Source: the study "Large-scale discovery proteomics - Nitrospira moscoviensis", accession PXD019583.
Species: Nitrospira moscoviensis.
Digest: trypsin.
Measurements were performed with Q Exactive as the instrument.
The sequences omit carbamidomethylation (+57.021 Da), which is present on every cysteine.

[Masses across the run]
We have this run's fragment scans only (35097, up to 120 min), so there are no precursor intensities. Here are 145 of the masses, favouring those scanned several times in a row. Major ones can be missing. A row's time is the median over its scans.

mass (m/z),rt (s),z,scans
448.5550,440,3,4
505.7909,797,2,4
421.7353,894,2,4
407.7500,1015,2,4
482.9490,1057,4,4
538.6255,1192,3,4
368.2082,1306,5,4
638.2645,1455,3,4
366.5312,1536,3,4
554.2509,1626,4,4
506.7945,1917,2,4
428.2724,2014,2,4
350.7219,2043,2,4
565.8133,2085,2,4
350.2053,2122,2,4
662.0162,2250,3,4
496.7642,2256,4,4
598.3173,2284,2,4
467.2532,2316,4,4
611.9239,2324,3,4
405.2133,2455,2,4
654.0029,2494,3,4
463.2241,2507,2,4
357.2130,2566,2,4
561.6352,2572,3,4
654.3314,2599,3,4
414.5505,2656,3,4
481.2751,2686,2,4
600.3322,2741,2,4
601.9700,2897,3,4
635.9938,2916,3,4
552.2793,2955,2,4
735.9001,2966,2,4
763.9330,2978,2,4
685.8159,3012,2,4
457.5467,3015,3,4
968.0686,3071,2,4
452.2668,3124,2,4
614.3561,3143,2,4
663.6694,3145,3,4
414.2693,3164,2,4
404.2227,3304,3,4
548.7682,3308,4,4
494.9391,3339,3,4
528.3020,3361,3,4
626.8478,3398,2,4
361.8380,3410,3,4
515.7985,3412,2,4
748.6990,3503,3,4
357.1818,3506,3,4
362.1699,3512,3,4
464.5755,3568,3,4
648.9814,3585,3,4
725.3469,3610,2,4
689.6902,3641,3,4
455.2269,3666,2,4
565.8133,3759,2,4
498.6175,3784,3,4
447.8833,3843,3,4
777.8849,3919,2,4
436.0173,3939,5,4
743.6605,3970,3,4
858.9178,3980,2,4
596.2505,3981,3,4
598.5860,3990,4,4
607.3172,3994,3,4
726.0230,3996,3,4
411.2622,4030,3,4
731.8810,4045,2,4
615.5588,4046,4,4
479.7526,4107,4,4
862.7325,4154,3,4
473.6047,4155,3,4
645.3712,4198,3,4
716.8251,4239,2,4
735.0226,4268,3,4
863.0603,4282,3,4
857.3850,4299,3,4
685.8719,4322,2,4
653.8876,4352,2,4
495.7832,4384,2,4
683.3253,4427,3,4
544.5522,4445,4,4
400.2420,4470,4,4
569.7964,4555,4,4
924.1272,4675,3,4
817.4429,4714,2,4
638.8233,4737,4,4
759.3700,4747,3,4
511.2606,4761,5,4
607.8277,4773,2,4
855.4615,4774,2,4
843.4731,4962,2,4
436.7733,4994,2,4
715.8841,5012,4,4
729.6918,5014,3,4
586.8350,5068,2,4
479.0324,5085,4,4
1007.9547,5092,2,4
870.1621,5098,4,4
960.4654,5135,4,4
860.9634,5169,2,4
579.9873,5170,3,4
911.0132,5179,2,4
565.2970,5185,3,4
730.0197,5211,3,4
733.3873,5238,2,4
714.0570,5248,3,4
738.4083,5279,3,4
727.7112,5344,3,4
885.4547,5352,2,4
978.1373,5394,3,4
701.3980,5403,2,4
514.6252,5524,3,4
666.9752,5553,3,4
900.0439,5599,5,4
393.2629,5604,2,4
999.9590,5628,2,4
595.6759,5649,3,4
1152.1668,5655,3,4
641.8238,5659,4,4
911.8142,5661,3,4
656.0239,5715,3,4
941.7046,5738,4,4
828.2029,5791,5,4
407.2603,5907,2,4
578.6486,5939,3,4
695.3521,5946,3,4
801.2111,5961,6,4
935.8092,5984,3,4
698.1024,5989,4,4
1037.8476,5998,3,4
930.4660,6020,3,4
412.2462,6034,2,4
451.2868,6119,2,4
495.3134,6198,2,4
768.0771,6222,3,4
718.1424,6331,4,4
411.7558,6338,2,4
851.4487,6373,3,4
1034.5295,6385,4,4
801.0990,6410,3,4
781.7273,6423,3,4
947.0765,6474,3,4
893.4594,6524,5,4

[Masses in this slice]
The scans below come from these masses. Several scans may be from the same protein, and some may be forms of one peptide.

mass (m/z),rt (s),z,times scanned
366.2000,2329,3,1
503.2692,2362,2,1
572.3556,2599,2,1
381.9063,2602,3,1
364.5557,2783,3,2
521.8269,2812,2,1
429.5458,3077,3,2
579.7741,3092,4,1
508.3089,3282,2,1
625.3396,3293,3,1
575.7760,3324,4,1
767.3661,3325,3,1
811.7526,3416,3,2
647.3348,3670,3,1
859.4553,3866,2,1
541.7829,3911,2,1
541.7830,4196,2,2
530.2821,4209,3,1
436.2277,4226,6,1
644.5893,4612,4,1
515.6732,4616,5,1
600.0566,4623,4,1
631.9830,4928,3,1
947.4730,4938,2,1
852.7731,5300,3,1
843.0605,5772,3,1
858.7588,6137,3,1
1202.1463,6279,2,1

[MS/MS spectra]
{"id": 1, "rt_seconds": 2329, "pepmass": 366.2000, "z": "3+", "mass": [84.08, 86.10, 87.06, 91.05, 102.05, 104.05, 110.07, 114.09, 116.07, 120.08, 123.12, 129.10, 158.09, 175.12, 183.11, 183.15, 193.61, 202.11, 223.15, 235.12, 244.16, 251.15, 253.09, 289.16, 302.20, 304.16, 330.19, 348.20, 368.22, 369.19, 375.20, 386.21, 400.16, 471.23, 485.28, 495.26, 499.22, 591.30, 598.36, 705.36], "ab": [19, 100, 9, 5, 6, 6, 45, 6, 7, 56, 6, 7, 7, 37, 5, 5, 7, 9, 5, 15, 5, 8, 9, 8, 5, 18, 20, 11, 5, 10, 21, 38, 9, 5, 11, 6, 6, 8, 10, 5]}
Peptide: VFDHLVPGGR
Est. probability: 98%
From: Putative O-methyltransferase, family 2 (NITMOv2_3654, A0A0K2GGH7)
Explained peaks:
  86.10 immonium L/I
  120.08 immonium F
  110.07 immonium H
  386.21 y4
  175.12 y1
  485.28 y5
  369.19 y4-NH3
  598.36 y6
  400.16 FDH internal
  253.09 DH internal
  289.16 y3
  251.15 HL internal
  158.09 y1-NH3
  193.61 y4^2
  499.22 b4
  368.22 y7^2
  471.23 a4
  223.15 HL-CO internal

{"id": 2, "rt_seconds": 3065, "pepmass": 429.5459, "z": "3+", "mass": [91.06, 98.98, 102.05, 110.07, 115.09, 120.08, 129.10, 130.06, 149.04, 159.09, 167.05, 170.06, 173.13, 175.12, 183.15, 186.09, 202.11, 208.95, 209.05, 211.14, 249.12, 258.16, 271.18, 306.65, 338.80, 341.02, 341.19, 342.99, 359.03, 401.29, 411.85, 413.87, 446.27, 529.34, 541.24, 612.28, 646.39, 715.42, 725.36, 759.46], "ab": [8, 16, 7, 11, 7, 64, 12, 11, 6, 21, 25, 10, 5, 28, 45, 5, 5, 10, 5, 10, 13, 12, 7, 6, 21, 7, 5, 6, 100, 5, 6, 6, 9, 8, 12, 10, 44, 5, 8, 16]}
Peptide: FEWVLAGHGDR
Est. probability: 90%
From: Metallo-beta-lactamase superfamily hydrolase (NITMOv2_0029, A0A0K2G6B3)
Explained peaks:
  120.08 immonium F
  175.12 y1
  159.09 immonium W
  249.12 a2
  541.24 y5
  110.07 immonium H
  612.28 y6
  725.36 y7
  102.05 immonium E
  306.65 y6^2

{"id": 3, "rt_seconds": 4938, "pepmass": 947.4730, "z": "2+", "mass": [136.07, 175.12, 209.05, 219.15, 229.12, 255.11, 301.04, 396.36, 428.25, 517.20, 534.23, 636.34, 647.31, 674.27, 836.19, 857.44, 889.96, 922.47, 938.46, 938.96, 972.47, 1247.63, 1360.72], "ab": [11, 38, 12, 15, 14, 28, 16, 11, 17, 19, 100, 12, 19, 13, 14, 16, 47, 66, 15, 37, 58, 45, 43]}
Peptide: DRFDLPLDLSGGTGFQR
Est. probability: 90%
From: Methylated-DNA--protein-cysteine methyltransferase (ogt, A0A0K2GK77)
Explained peaks:
  534.23 b4
  922.47 y9
  972.47 b8
  889.96 y16^2
  1247.63 y12
  1360.72 y13
  175.12 y1
  938.96 parent-NH3^2
  255.11 b2-NH3
  647.31 b5
  517.20 b4-NH3
  857.44 b7
  938.46 parent-H2O^2
  229.12 DL internal

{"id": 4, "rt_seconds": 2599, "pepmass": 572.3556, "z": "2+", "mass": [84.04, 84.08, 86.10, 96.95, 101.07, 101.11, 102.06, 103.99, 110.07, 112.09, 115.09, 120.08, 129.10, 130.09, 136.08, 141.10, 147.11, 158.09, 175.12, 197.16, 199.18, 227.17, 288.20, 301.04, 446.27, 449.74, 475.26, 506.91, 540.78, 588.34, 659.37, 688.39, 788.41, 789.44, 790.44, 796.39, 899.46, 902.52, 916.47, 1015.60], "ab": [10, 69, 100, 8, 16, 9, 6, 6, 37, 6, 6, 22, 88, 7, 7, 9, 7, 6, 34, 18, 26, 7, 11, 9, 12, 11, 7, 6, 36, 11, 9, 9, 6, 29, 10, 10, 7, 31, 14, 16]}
Peptide: KLLTLEGTLR
Est. probability: 99%
From: Methylated-DNA--protein-cysteine methyltransferase (ogt, A0A0K2GK77)
Explained peaks:
  86.10 immonium L/I
  84.08 immonium K-NH3
  175.12 y1
  902.52 y8
  789.44 y7
  1015.60 y9
  446.27 y4
  288.20 y2
  84.04 immonium E-H2O
  688.39 y6
  101.11 a1
  158.09 y1-NH3
  102.06 immonium E
  112.09 immonium R-NH3

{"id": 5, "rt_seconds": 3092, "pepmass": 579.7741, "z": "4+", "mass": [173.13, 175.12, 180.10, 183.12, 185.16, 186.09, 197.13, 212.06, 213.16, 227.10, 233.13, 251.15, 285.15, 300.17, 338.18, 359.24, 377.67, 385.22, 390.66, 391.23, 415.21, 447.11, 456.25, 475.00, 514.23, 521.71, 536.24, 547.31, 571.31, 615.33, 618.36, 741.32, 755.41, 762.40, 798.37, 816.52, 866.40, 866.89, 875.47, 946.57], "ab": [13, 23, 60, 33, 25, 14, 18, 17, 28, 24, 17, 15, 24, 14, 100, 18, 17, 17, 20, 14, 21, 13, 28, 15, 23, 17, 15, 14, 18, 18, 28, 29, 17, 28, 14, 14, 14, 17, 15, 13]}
Peptide: LM(+15.99)GPAVHIDVSGPCAADRDYR
Est. probability: 60%
From: Putative cyclase (NITMOv2_2228, A0A0K2GCQ4), if the peptide is right
Explained peaks:
  338.18 y2
  741.32 y13^2
  175.12 y1
  197.13 b2-CH4SO
  866.40 y7

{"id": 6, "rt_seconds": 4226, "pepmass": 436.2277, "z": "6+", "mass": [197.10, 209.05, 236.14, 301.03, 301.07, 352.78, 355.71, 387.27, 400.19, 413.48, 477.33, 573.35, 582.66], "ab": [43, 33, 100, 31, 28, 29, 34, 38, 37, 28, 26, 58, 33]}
Peptide: GREGVAELHFPGLHEEAAHWLVR as its M+2 isotope
Est. probability: 60%
From: Putative cyclase (NITMOv2_2228, A0A0K2GCQ4), if the peptide is right
Explained peaks:
  573.35 y4
  197.10 b2-NH3
  387.27 y3
  400.19 b4
  355.71 y5^2

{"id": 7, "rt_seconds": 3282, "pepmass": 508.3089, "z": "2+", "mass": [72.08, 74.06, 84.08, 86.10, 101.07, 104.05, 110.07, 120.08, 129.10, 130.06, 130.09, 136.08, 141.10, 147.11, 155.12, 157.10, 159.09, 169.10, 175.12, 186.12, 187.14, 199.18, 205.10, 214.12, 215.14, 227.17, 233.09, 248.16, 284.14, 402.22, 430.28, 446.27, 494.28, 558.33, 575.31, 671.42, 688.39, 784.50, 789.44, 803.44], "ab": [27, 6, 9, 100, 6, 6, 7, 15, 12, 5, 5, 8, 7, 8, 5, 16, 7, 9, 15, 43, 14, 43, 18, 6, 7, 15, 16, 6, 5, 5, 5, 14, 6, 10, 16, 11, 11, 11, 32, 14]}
Against scan 4, the neutral mass is about 128.09 Da lighter. Shared peaks include scan 4's y1, y4, y6 and y7.
Peptide: LLTLEGTLR
Est. probability: 99%
From: Methylated-DNA--protein-cysteine methyltransferase (ogt, A0A0K2GK77)
Explained peaks:
  86.10 immonium L/I
  199.18 a2
  789.44 y7
  575.31 y5
  227.17 b2
  175.12 y1
  187.14 LT-CO internal
  446.27 y4
  688.39 y6
  215.14 LT internal
  74.06 immonium T
Likely co-fragmented peptide: TMLLQAIAR (2+), giving b2 233.09, y4 430.28, y5 558.33, y6 671.42, y7 784.50

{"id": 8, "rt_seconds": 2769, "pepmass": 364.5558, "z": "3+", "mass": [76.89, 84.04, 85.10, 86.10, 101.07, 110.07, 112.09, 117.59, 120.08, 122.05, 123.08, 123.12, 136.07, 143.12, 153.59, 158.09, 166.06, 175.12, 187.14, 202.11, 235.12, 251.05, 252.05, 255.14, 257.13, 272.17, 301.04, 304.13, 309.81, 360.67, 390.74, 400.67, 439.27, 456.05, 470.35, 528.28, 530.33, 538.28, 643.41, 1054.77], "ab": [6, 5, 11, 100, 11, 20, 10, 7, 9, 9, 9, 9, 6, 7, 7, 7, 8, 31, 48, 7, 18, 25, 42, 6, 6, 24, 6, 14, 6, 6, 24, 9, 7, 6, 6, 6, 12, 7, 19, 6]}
Peptide: TIPHLEIIR
Est. probability: 99%
From: L-lysine 2,3-aminomutase (kamA, A0A0K2GHN2)
Explained peaks:
  86.10 immonium L/I
  187.14 a2
  175.12 y1
  390.74 y6^2
  110.07 immonium H
  643.41 y5
  235.12 PH internal
  530.33 y4
  112.09 immonium R-NH3
  439.27 y7^2
  158.09 y1-NH3
  84.04 immonium E-H2O

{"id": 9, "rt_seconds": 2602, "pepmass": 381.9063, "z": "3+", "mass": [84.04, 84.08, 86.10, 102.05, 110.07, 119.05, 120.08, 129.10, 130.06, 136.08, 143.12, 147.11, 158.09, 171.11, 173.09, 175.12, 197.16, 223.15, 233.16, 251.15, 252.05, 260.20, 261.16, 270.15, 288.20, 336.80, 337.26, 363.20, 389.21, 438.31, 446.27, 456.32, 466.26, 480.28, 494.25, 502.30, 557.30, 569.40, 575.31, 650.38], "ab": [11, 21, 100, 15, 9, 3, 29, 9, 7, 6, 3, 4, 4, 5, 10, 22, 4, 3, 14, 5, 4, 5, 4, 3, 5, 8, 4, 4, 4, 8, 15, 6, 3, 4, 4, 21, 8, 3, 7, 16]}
The same neutral mass as scan 4, at another charge and at about the same time. Recurring here: scan 4's y1, y2 and y4.
Peptide: KLLTLEGTLR
Est. probability: 99%
From: Methylated-DNA--protein-cysteine methyltransferase (ogt, A0A0K2GK77)
Explained peaks:
  86.10 immonium L/I
  175.12 y1
  84.08 immonium K-NH3
  446.27 y4
  102.05 immonium E
  84.04 immonium E-H2O
  438.31 b4-H2O
  557.30 y5-H2O
  575.31 y5
  456.32 b4
  288.20 y2
  158.09 y1-NH3
  337.26 b3-H2O
  569.40 b5

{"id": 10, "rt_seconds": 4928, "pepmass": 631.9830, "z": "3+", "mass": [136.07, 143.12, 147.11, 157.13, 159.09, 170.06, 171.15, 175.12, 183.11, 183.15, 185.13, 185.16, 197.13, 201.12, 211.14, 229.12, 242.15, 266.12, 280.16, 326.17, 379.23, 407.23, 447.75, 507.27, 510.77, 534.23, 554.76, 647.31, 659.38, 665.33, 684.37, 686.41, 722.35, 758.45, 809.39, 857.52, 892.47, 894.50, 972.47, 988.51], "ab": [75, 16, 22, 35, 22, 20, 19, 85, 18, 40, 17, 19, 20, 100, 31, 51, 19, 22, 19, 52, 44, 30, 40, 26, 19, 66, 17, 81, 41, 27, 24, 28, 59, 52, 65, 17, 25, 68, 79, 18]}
Same neutral mass as scan 3, in a different charge state and at about the same time. The peaks in common include scan 3's b4, b5, b8 and y1.
Peptide: DRFDLPLDLSGGTGFQR
Est. probability: 99%
From: Methylated-DNA--protein-cysteine methyltransferase (ogt, A0A0K2GK77)
Explained peaks:
  175.12 y1
  647.31 b5
  972.47 b8
  534.23 b4
  809.39 y8
  722.35 y7
  326.17 DLP internal
  665.33 y6
  507.27 y4

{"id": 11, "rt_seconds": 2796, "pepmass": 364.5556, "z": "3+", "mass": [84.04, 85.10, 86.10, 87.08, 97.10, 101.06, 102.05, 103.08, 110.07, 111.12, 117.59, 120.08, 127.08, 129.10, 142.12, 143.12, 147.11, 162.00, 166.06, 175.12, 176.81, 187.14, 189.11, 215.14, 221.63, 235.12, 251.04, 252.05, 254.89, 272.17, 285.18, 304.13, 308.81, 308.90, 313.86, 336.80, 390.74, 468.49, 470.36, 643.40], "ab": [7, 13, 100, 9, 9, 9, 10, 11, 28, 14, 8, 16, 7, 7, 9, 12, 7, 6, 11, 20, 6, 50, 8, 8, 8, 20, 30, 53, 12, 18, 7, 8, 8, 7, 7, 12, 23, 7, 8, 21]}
Same precursor as scan 8 and at about the same time. Recurring here: scan 8's y1, y5 and y6^2.
Peptide: TIPHLEIIR
Est. probability: 95%
From: L-lysine 2,3-aminomutase (kamA, A0A0K2GHN2)
Explained peaks:
  86.10 immonium L/I
  187.14 a2
  110.07 immonium H
  390.74 y6^2
  643.40 y5
  175.12 y1
  102.05 immonium E
  215.14 b2
  84.04 immonium E-H2O

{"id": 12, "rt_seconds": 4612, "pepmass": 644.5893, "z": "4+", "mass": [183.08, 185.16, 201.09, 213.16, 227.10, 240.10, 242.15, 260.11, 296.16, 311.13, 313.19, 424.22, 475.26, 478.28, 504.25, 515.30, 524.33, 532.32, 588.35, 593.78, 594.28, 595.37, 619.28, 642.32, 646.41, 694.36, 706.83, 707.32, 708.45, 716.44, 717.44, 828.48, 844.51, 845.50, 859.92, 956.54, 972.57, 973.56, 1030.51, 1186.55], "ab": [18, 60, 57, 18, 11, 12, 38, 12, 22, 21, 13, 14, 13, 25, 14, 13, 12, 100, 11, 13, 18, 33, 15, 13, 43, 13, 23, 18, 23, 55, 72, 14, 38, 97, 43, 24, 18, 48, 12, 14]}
Peptide: SVDRHVFETDPELGANVLAVLHR as its M+1 isotope
Est. probability: 90%
From: Putative O-methyltransferase, family 2 (NITMOv2_3654, A0A0K2GGH7)
Explained peaks:
  595.37 y5
  706.83 b12^2
  708.45 y6
  594.28 b10^2+i
  1186.55 b10
  593.78 b10^2
  694.36 b6
  524.33 y4

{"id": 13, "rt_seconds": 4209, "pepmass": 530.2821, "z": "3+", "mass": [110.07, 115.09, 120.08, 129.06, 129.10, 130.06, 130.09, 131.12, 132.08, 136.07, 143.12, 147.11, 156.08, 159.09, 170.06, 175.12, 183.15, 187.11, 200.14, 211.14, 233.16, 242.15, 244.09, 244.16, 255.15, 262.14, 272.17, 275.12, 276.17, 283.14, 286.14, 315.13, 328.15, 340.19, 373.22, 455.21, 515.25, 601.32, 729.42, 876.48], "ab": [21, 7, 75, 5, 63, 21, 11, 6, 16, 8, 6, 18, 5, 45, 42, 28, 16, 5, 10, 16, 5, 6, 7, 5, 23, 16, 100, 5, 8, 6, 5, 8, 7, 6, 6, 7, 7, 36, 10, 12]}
Peptide: WLQDAVFKPLEDK
Est. probability: 90%
From: Sec-independent protein translocase protein TatC (tatC, A0A0K2GGI3)
Explained peaks:
  272.17 a2
  120.08 immonium F
  129.10 y1-H2O
  159.09 immonium W
  601.32 y5
  147.11 y1
  183.15 PL-CO internal
  211.14 PL internal
  262.14 y2
  876.48 y7
  130.09 y1-NH3
  729.42 y6
  315.13 QDA internal
  276.17 FK internal
  455.21 PLED internal
  244.09 QD internal
  340.19 PLE internal
  373.22 FKP internal
  242.15 LQ internal
  286.14 DAV internal

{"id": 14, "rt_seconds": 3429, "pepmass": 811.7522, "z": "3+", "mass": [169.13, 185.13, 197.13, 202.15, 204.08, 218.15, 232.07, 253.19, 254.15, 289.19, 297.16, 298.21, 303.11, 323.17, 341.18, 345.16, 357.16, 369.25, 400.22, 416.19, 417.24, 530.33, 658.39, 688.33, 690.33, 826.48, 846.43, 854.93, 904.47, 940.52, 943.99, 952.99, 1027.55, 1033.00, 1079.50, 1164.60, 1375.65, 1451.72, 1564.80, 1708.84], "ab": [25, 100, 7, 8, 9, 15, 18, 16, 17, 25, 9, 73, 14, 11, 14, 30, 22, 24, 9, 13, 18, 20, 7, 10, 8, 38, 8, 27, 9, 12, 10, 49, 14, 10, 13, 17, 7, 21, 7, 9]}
Peptide: ALLACPVGSIGTEHSNPAQLQAAK
Est. probability: 99%
From: Metallo-beta-lactamase superfamily hydrolase (NITMOv2_0029, A0A0K2G6B3)
Explained peaks:
  185.13 b2
  298.21 b3
  952.99 y19^2
  826.48 y8
  345.16 LAC internal
  854.93 y17^2
  169.13 PV-CO internal
  289.19 y3
  369.25 b4
  357.16 CPV internal
  1451.72 y14
  530.33 y5
  232.07 AC internal
  417.24 y4
  254.15 PVG internal
  1164.60 y11
  218.15 y2
  1027.55 y10
  341.18 PVGS internal
  940.52 y9
  1033.00 y20^2
  943.99 y19-H2O^2
  297.16 PAQ internal
  904.47 y18^2
  400.22 y4-NH3
  204.08 AC-CO internal
  1708.84 y17
  846.43 y17-NH3^2
  1564.80 y15
  658.39 y6
  197.13 PV internal

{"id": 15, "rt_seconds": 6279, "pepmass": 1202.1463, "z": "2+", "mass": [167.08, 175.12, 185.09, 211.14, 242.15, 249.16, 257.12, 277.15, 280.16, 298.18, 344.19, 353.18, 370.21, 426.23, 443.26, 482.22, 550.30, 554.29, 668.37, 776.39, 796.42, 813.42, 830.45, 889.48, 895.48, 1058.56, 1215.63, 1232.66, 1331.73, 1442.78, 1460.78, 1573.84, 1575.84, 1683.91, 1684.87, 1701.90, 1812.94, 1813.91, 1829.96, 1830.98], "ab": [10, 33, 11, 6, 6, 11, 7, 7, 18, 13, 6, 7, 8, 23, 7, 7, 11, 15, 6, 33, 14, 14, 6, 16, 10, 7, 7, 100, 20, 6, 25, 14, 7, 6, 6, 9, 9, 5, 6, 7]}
Peptide: YLPSIQQLEVPFVLPEFIDR
Est. probability: 99%
From: Uncharacterized protein (NITMOv2_4865, A0A0K2GJV2)
Explained peaks:
  1232.66 y10
  175.12 y1
  776.39 y6
  1460.78 y12
  426.23 PSIQ internal
  1331.73 y11
  280.16 LPS-H2O internal
  889.48 y7
  554.29 PSIQQ internal
  813.42 b7-NH3
  1573.84 y13
  298.18 LPS internal
  185.09 PS internal
  550.30 y4
  249.16 a2
  167.08 PS-H2O internal
  1701.90 y14
  1812.94 y15-NH3
  370.21 IQQ internal
  277.15 b2
  443.26 VPFV internal
  1215.63 y10-NH3
  257.12 QQ internal
  1684.87 y14-NH3
  1442.78 y12-H2O
  1683.91 y14-H2O
  242.15 IQ internal
  211.14 LP internal
  344.19 VPF internal
  1829.96 y15
  830.45 b7

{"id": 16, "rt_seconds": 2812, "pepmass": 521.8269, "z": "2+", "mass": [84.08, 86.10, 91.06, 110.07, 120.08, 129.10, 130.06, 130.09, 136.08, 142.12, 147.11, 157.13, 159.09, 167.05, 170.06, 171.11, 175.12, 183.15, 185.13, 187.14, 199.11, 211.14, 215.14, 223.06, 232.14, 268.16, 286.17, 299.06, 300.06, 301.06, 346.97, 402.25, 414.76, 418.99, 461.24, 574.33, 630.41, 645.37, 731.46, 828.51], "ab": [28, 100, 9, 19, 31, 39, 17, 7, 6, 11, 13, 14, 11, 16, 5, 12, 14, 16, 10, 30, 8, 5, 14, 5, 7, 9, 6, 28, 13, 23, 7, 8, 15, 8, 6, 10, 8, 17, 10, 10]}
Peptide: ITPTVLGTIK
Est. probability: 90%
From: L-lysine 2,3-aminomutase (kamA, A0A0K2GHN2)
Explained peaks:
  86.10 immonium L/I
  129.10 y1-H2O
  187.14 a2
  84.08 immonium K-NH3
  414.76 y8^2
  215.14 b2
  147.11 y1
  731.46 y7
  828.51 y8
  630.41 y6
  130.09 y1-NH3

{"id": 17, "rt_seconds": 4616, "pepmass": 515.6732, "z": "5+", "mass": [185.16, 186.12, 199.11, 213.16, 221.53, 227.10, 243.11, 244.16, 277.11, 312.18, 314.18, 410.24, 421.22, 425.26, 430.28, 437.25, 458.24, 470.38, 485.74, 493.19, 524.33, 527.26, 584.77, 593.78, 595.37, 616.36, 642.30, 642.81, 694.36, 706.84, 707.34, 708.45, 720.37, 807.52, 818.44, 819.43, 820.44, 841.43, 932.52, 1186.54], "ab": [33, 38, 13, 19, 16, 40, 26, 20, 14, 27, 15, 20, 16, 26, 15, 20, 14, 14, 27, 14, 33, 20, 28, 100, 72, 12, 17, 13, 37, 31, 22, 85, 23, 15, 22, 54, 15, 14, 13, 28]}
Peptide: SVDRHVFETDPELGANVLAVLHR
Est. probability: 99%
From: Putative O-methyltransferase, family 2 (NITMOv2_3654, A0A0K2GGH7)
Explained peaks:
  593.78 b10^2
  708.45 y6
  595.37 y5
  227.10 PE internal
  694.36 b6
  524.33 y4
  185.16 VL-CO internal
  584.77 b10-H2O^2
  1186.54 b10
  485.74 b8^2
  312.18 y2
  425.26 y3
  243.11 GAN internal
  527.26 b9-H2O^2
  213.16 VL internal
  642.30 b11^2
  421.22 b7^2
  807.52 y7
  493.19 FETD internal
  458.24 b4
  841.43 b7
  199.11 PE-CO internal

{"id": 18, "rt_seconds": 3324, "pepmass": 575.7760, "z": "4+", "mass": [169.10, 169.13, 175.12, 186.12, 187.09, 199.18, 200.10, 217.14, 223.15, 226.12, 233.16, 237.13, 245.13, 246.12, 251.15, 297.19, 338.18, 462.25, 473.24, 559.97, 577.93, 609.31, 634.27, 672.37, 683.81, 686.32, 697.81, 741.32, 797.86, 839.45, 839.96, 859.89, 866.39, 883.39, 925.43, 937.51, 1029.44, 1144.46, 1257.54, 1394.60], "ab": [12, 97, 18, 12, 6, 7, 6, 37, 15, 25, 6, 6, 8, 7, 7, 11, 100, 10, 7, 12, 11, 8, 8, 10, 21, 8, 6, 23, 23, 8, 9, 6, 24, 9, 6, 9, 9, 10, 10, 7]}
Peptide: LMGPAVHIDVSGPCAADRDYR
Est. probability: 90%
From: Putative cyclase (NITMOv2_2228, A0A0K2GCQ4)
Explained peaks:
  338.18 y2
  217.14 a2
  226.12 GPA internal
  866.39 y15^2
  741.32 y13^2
  797.86 y14^2
  683.81 y12^2
  175.12 y1
  223.15 HI-CO internal
  169.10 PA internal
  577.93 y15^3
  609.31 y4
  634.27 y11^2
  245.13 b2
  251.15 HI internal
  237.13 VH internal

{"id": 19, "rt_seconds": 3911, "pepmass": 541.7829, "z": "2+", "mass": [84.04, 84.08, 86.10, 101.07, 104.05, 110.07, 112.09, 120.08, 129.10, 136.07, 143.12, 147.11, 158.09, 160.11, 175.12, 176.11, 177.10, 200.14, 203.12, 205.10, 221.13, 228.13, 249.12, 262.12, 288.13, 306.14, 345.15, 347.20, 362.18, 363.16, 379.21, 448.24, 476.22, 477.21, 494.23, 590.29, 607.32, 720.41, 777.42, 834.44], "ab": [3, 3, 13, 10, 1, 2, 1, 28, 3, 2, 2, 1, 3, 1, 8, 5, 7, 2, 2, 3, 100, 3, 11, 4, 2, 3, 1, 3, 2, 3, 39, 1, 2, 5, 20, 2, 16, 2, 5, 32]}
Peptide: TFTKPFADR
Est. probability: 70%
From: Protein-glutamate methylesterase/protein-glutamine glutaminase (cheB, A0A0K2GC80), if the peptide is right
Explained peaks:
  221.13 a2
  834.44 y7
  120.08 immonium F
  249.12 b2
  175.12 y1
  158.09 y1-NH3
  84.08 immonium K-NH3
  112.09 immonium R-NH3

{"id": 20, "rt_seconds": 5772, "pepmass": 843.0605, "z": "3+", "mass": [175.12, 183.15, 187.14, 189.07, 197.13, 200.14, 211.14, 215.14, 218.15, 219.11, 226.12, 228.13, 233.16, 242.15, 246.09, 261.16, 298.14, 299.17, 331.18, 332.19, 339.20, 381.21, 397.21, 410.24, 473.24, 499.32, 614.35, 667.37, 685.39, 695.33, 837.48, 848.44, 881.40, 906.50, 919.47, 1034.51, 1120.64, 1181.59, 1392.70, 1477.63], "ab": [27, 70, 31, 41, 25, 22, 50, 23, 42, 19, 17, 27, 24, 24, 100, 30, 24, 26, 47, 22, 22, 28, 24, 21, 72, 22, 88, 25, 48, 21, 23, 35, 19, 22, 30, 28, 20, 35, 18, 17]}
Peptide: MGGLAFIFLTHEDDVADADQYAK
Est. probability: 90%
From: Metallo-beta-lactamase superfamily hydrolase (NITMOv2_0029, A0A0K2G6B3)
Explained peaks:
  246.09 b3
  218.15 y2
  189.07 b2
  381.21 y3
  200.14 y2-H2O
  695.33 y6
  881.40 y8

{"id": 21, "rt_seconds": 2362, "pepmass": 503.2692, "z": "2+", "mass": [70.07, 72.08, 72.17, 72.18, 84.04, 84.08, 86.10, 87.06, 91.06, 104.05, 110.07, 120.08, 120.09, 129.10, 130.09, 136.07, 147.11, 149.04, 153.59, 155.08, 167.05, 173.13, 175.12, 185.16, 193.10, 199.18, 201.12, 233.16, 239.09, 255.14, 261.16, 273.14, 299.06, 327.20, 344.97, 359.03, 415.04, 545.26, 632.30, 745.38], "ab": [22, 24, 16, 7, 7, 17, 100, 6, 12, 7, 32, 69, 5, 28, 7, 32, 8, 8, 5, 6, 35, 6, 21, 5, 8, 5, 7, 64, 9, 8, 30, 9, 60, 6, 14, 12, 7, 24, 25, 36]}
Peptide: none found

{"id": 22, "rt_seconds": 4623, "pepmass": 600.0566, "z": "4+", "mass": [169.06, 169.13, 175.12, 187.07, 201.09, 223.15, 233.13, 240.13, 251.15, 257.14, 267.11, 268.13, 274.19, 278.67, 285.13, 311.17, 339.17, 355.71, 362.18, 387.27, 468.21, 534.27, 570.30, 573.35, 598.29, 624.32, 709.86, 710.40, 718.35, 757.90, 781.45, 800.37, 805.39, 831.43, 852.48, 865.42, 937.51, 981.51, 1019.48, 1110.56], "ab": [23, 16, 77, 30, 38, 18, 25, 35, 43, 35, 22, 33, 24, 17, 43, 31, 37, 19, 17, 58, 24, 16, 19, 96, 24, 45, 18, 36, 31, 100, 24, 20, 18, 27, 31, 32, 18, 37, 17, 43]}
Peptide: EGVAELHFPGLHEEAAHWLVR
Est. probability: 99%
From: Putative cyclase (NITMOv2_2228, A0A0K2GCQ4)
Explained peaks:
  757.90 y13^2
  573.35 y4
  175.12 y1
  387.27 y3
  624.32 y10^2
  285.13 HF internal
  1110.56 y9
  251.15 LH internal
  201.09 AE internal
  339.17 b4-H2O
  981.51 y8
  710.40 y5
  257.14 HF-CO internal
  268.13 b3-H2O
  865.42 b8-H2O
  852.48 y7
  718.35 b7-H2O
  187.07 b2
  831.43 y14^2
  274.19 y2
  781.45 y6
  468.21 b5-H2O
  169.06 b2-H2O
  267.11 HE internal
  355.71 y5^2
  223.15 LH-CO internal
  1019.48 b10-H2O
  278.67 y4-NH3^2
  534.27 PGLHE internal

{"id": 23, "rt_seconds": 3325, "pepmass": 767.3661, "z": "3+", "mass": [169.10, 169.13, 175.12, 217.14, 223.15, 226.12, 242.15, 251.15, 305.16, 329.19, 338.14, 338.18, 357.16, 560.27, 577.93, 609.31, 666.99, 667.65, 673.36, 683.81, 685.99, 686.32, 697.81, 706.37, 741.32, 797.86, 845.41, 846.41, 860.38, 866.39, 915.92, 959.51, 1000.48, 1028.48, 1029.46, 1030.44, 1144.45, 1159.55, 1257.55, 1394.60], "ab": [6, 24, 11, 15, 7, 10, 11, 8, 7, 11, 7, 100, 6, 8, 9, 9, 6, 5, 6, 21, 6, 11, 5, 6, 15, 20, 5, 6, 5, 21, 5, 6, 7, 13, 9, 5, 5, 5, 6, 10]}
The same neutral mass as scan 18, at another charge and at about the same time. Recurring here: scan 18's y1, y2, y4, y12^2, y13^2, y14^2 and y15^2.
Peptide: LMGPAVHIDVSGPCAADRDYR
Est. probability: 90%
From: Putative cyclase (NITMOv2_2228, A0A0K2GCQ4)
Explained peaks:
  338.18 y2
  683.81 y12^2
  866.39 y15^2
  797.86 y14^2
  741.32 y13^2
  217.14 a2
  1028.48 y19^2
  175.12 y1
  226.12 GPA internal
  609.31 y4
  251.15 HI internal
  223.15 HI-CO internal
  305.16 y4^2
  169.10 PA internal
  706.37 b7
  357.16 MGPA internal
  915.92 y16^2

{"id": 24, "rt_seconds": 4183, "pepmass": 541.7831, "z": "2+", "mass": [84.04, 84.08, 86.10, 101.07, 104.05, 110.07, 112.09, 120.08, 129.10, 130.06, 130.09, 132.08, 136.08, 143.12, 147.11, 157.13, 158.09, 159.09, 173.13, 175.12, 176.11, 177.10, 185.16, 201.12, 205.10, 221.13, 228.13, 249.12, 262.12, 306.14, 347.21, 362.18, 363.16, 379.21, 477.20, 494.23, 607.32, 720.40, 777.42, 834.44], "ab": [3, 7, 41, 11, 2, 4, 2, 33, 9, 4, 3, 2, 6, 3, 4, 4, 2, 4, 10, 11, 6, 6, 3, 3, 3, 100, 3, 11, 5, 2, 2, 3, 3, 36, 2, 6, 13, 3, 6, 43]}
Peptide: TFTKPFADR
Est. probability: 70%
From: Protein-glutamate methylesterase/protein-glutamine glutaminase (cheB, A0A0K2GC80), if the peptide is right
Explained peaks:
  221.13 a2
  834.44 y7
  120.08 immonium F
  175.12 y1
  249.12 b2
  84.08 immonium K-NH3
  158.09 y1-NH3
  112.09 immonium R-NH3

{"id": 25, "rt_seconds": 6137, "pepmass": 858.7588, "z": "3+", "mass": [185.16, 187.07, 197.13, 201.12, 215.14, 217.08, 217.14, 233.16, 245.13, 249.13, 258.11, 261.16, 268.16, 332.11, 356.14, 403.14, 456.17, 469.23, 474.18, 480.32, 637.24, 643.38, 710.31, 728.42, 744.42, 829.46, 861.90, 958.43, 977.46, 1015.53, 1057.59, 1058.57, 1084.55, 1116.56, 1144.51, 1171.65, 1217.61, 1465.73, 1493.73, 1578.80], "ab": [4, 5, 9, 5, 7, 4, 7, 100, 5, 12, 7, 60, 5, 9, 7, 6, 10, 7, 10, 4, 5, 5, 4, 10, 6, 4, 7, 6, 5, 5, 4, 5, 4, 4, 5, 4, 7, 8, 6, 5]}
Peptide: FLVSEDAAYITGHVLHVN(+0.98)GGMLMV
Est. probability: 50%
From: 3-oxoacyl-[acyl-carrier-protein] reductase (fabG, A0A0K2G836), if the peptide is right
Explained peaks:
  233.16 a2
  261.16 b2
  249.13 y2
  332.11 SED internal
  197.13 IT-H2O internal
  1465.73 y14
  215.14 IT internal
  258.11 DAA internal
  217.14 ML-CO internal
  403.14 SEDA internal
  245.13 ML internal
  187.07 DA internal
  1578.80 y15
  217.08 SE internal

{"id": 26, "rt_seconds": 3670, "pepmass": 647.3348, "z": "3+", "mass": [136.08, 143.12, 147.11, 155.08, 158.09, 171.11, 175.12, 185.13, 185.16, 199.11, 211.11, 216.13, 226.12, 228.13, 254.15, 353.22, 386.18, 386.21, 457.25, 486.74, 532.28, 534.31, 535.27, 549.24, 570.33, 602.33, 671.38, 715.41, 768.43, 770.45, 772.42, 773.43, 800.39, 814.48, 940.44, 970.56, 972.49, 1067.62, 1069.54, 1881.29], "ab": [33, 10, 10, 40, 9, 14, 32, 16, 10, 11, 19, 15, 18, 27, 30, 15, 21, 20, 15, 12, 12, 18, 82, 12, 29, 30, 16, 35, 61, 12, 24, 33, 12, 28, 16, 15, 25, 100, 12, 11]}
Peptide: TFHYPQPSLTPTLAPGGR
Est. probability: 90%
From: L-lysine 2,3-aminomutase (kamA, A0A0K2GHN2)
Explained peaks:
  768.43 y8
  136.08 immonium Y
  175.12 y1
  570.33 y6
  386.18 b3
  386.21 y4
  226.12 APG internal
  671.38 y7
  457.25 y5
  549.24 b4
  158.09 y1-NH3
Likely co-fragmented peptide: VQPGVVLAELNR (2+), giving b2 228.13, y6 715.41, y7 814.48, y9 970.56, y10 1067.62

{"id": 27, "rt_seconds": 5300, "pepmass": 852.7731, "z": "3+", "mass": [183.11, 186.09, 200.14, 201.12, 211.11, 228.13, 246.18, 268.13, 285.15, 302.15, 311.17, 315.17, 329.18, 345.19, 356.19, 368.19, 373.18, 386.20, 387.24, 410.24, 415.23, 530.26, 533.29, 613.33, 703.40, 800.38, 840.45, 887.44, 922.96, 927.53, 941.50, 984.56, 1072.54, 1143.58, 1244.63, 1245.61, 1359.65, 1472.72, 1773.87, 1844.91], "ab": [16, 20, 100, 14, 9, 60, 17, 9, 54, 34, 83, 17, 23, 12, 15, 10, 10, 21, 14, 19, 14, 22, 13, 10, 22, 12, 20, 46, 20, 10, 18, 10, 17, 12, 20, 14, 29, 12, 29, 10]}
Peptide: NITVNAVAPGFIDTAMTHGLSAEVK
Est. probability: 99%
From: 3-oxoacyl-[acyl-carrier-protein] reductase (fabG, A0A0K2G836)
Explained peaks:
  200.14 a2
  311.17 b3-H2O
  228.13 b2
  285.15 VNA internal
  887.44 y17^2
  302.15 PGF internal
  1359.65 y13
  1773.87 y17
  329.18 b3
  530.26 PGFID internal
  703.40 y7
  386.20 TVNA internal
  1244.63 y12
  186.09 NA internal
  922.96 y18^2
  840.45 y8
  410.24 b4-H2O
  941.50 y9
  1072.54 y10
  246.18 y2
  315.17 TVN internal
  183.11 TV-H2O internal
  356.19 NAVA internal
  415.23 PGFI internal
  201.12 TV internal
  533.29 y5
  1143.58 y11
  1472.72 y14
  1844.91 y18
  613.33 b6
  373.18 APGF internal
  211.11 b2-NH3

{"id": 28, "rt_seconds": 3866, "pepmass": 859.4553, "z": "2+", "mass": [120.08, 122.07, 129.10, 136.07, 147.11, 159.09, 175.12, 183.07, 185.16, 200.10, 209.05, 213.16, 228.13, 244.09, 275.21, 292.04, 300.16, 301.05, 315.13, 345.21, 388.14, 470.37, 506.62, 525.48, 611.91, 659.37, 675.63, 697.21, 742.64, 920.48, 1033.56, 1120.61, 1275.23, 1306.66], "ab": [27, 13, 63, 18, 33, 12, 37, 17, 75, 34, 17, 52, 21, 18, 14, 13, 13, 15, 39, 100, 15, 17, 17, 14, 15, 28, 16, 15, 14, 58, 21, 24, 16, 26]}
Peptide: IVAQDASLGGFSGGLPTK
Est. probability: 90%
From: Methylated-DNA--protein-cysteine methyltransferase (ogt, A0A0K2GK77)
Explained peaks:
  345.21 y3
  185.16 a2
  129.10 y1-H2O
  920.48 y10
  213.16 b2
  315.13 AQD internal
  200.10 AQ internal
  147.11 y1
  659.37 y7
  120.08 immonium F
  1306.66 y14
  1033.56 y11
  228.13 LGG internal
  244.09 QD internal

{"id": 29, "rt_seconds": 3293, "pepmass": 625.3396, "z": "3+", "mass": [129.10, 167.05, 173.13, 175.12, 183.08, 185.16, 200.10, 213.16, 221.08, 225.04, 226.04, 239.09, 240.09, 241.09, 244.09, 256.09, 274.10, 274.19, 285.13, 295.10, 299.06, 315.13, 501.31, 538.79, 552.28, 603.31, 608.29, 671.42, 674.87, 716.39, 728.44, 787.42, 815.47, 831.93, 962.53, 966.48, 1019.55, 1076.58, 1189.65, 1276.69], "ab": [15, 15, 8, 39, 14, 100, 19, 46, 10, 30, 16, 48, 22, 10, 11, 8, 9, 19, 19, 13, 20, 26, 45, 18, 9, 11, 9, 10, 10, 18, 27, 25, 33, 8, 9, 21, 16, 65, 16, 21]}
Relative to scan 28, this peptide measures about 156.10 Da heavier. Recurring here: scan 28's b2. Moved by the same mass: scan 28's y3 to 501.31 (y4 here), y7 to 815.47 (y8 here), y10 to 1076.58 (y11 here), y11 to 1189.65 (y12 here).
Peptide: IVAQDASLGGFSGGLPTKR
Est. probability: 99%
From: Methylated-DNA--protein-cysteine methyltransferase (ogt, A0A0K2GK77)
Explained peaks:
  185.16 a2
  1076.58 y11
  213.16 b2
  501.31 y4
  175.12 y1
  815.47 y8
  728.44 y7
  315.13 AQD internal
  1276.69 y13
  200.10 AQ internal
  538.79 y11^2
  1189.65 y12
  1019.55 y10
  244.09 QD internal
  671.42 y6
  962.53 y9
  274.10 DAS internal
  256.09 DAS-H2O internal

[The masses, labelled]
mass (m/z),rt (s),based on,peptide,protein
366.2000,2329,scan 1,VFDHLVPGGR,"Putative O-methyltransferase, family 2 (A0A0K2GGH7)"
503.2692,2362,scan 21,unlabelled,-
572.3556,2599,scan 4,KLLTLEGTLR,ogt
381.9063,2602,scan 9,KLLTLEGTLR,ogt
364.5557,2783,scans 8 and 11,TIPHLEIIR,kamA
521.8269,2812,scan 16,ITPTVLGTIK,kamA
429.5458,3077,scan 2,FEWVLAGHGDR,Metallo-beta-lactamase superfamily hydrolase (A0A0K2G6B3)
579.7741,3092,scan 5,LM(+15.99)GPAVHIDVSGPCAADRDYR (uncertain),"Putative cyclase (A0A0K2GCQ4), if the peptide is right"
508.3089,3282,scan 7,LLTLEGTLR,ogt
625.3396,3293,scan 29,IVAQDASLGGFSGGLPTKR,ogt
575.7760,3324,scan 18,LMGPAVHIDVSGPCAADRDYR,Putative cyclase (A0A0K2GCQ4)
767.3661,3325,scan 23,LMGPAVHIDVSGPCAADRDYR,Putative cyclase (A0A0K2GCQ4)
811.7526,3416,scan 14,ALLACPVGSIGTEHSNPAQLQAAK,Metallo-beta-lactamase superfamily hydrolase (A0A0K2G6B3)
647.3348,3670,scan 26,TFHYPQPSLTPTLAPGGR,kamA
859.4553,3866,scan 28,IVAQDASLGGFSGGLPTK,ogt
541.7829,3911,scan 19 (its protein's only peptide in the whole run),TFTKPFADR (uncertain),"cheB, if the peptide is right (rests on one peptide)"
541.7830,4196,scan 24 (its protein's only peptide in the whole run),TFTKPFADR (uncertain),"cheB, if the peptide is right (rests on one peptide)"
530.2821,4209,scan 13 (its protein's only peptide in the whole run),WLQDAVFKPLEDK,tatC (rests on one peptide)
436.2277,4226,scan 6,GREGVAELHFPGLHEEAAHWLVR as its M+2 isotope (uncertain),"Putative cyclase (A0A0K2GCQ4), if the peptide is right"
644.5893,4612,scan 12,SVDRHVFETDPELGANVLAVLHR as its M+1 isotope,"Putative O-methyltransferase, family 2 (A0A0K2GGH7)"
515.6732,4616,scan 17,SVDRHVFETDPELGANVLAVLHR,"Putative O-methyltransferase, family 2 (A0A0K2GGH7)"
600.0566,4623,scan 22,EGVAELHFPGLHEEAAHWLVR,Putative cyclase (A0A0K2GCQ4)
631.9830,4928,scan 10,DRFDLPLDLSGGTGFQR,ogt
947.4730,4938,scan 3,DRFDLPLDLSGGTGFQR,ogt
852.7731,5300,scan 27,NITVNAVAPGFIDTAMTHGLSAEVK,fabG
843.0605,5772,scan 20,MGGLAFIFLTHEDDVADADQYAK,Metallo-beta-lactamase superfamily hydrolase (A0A0K2G6B3)
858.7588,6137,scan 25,FLVSEDAAYITGHVLHVN(+0.98)GGMLMV (only a guess),"fabG, if the peptide is right"
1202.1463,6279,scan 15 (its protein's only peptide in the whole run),YLPSIQQLEVPFVLPEFIDR,Uncharacterized protein (A0A0K2GJV2) (rests on one peptide)

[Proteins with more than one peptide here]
- Scans 1, 12 and 17: 2 peptides of Putative O-methyltransferase, family 2 (NITMOv2_3654, A0A0K2GGH7). These scans cover residues 122-144 and 253-262 of its 327 residues.
- Scans 2, 14 and 20: 3 peptides of Metallo-beta-lactamase superfamily hydrolase (NITMOv2_0029, A0A0K2G6B3). These scans cover residues 61-84, 138-160 and 257-267 of its 292 residues.
- Scans 3, 4, 7, 9, 10, 28 and 29: 5 peptides of Methylated-DNA--protein-cysteine methyltransferase (ogt, A0A0K2GK77). These scans cover residues 77-93 and 144-172 of its 175 residues.
- Scans 8, 11, 16 and 26: 3 peptides of L-lysine 2,3-aminomutase (kamA, A0A0K2GHN2). These scans cover residues 40-49, 167-175 and 340-357 of its 389 residues.
- Scans 18, 22 and 23: 2 peptides of Putative cyclase (NITMOv2_2228, A0A0K2GCQ4). These scans cover residues 113-133 and 180-200 of its 276 residues. Scans 5 and 6 may belong here too.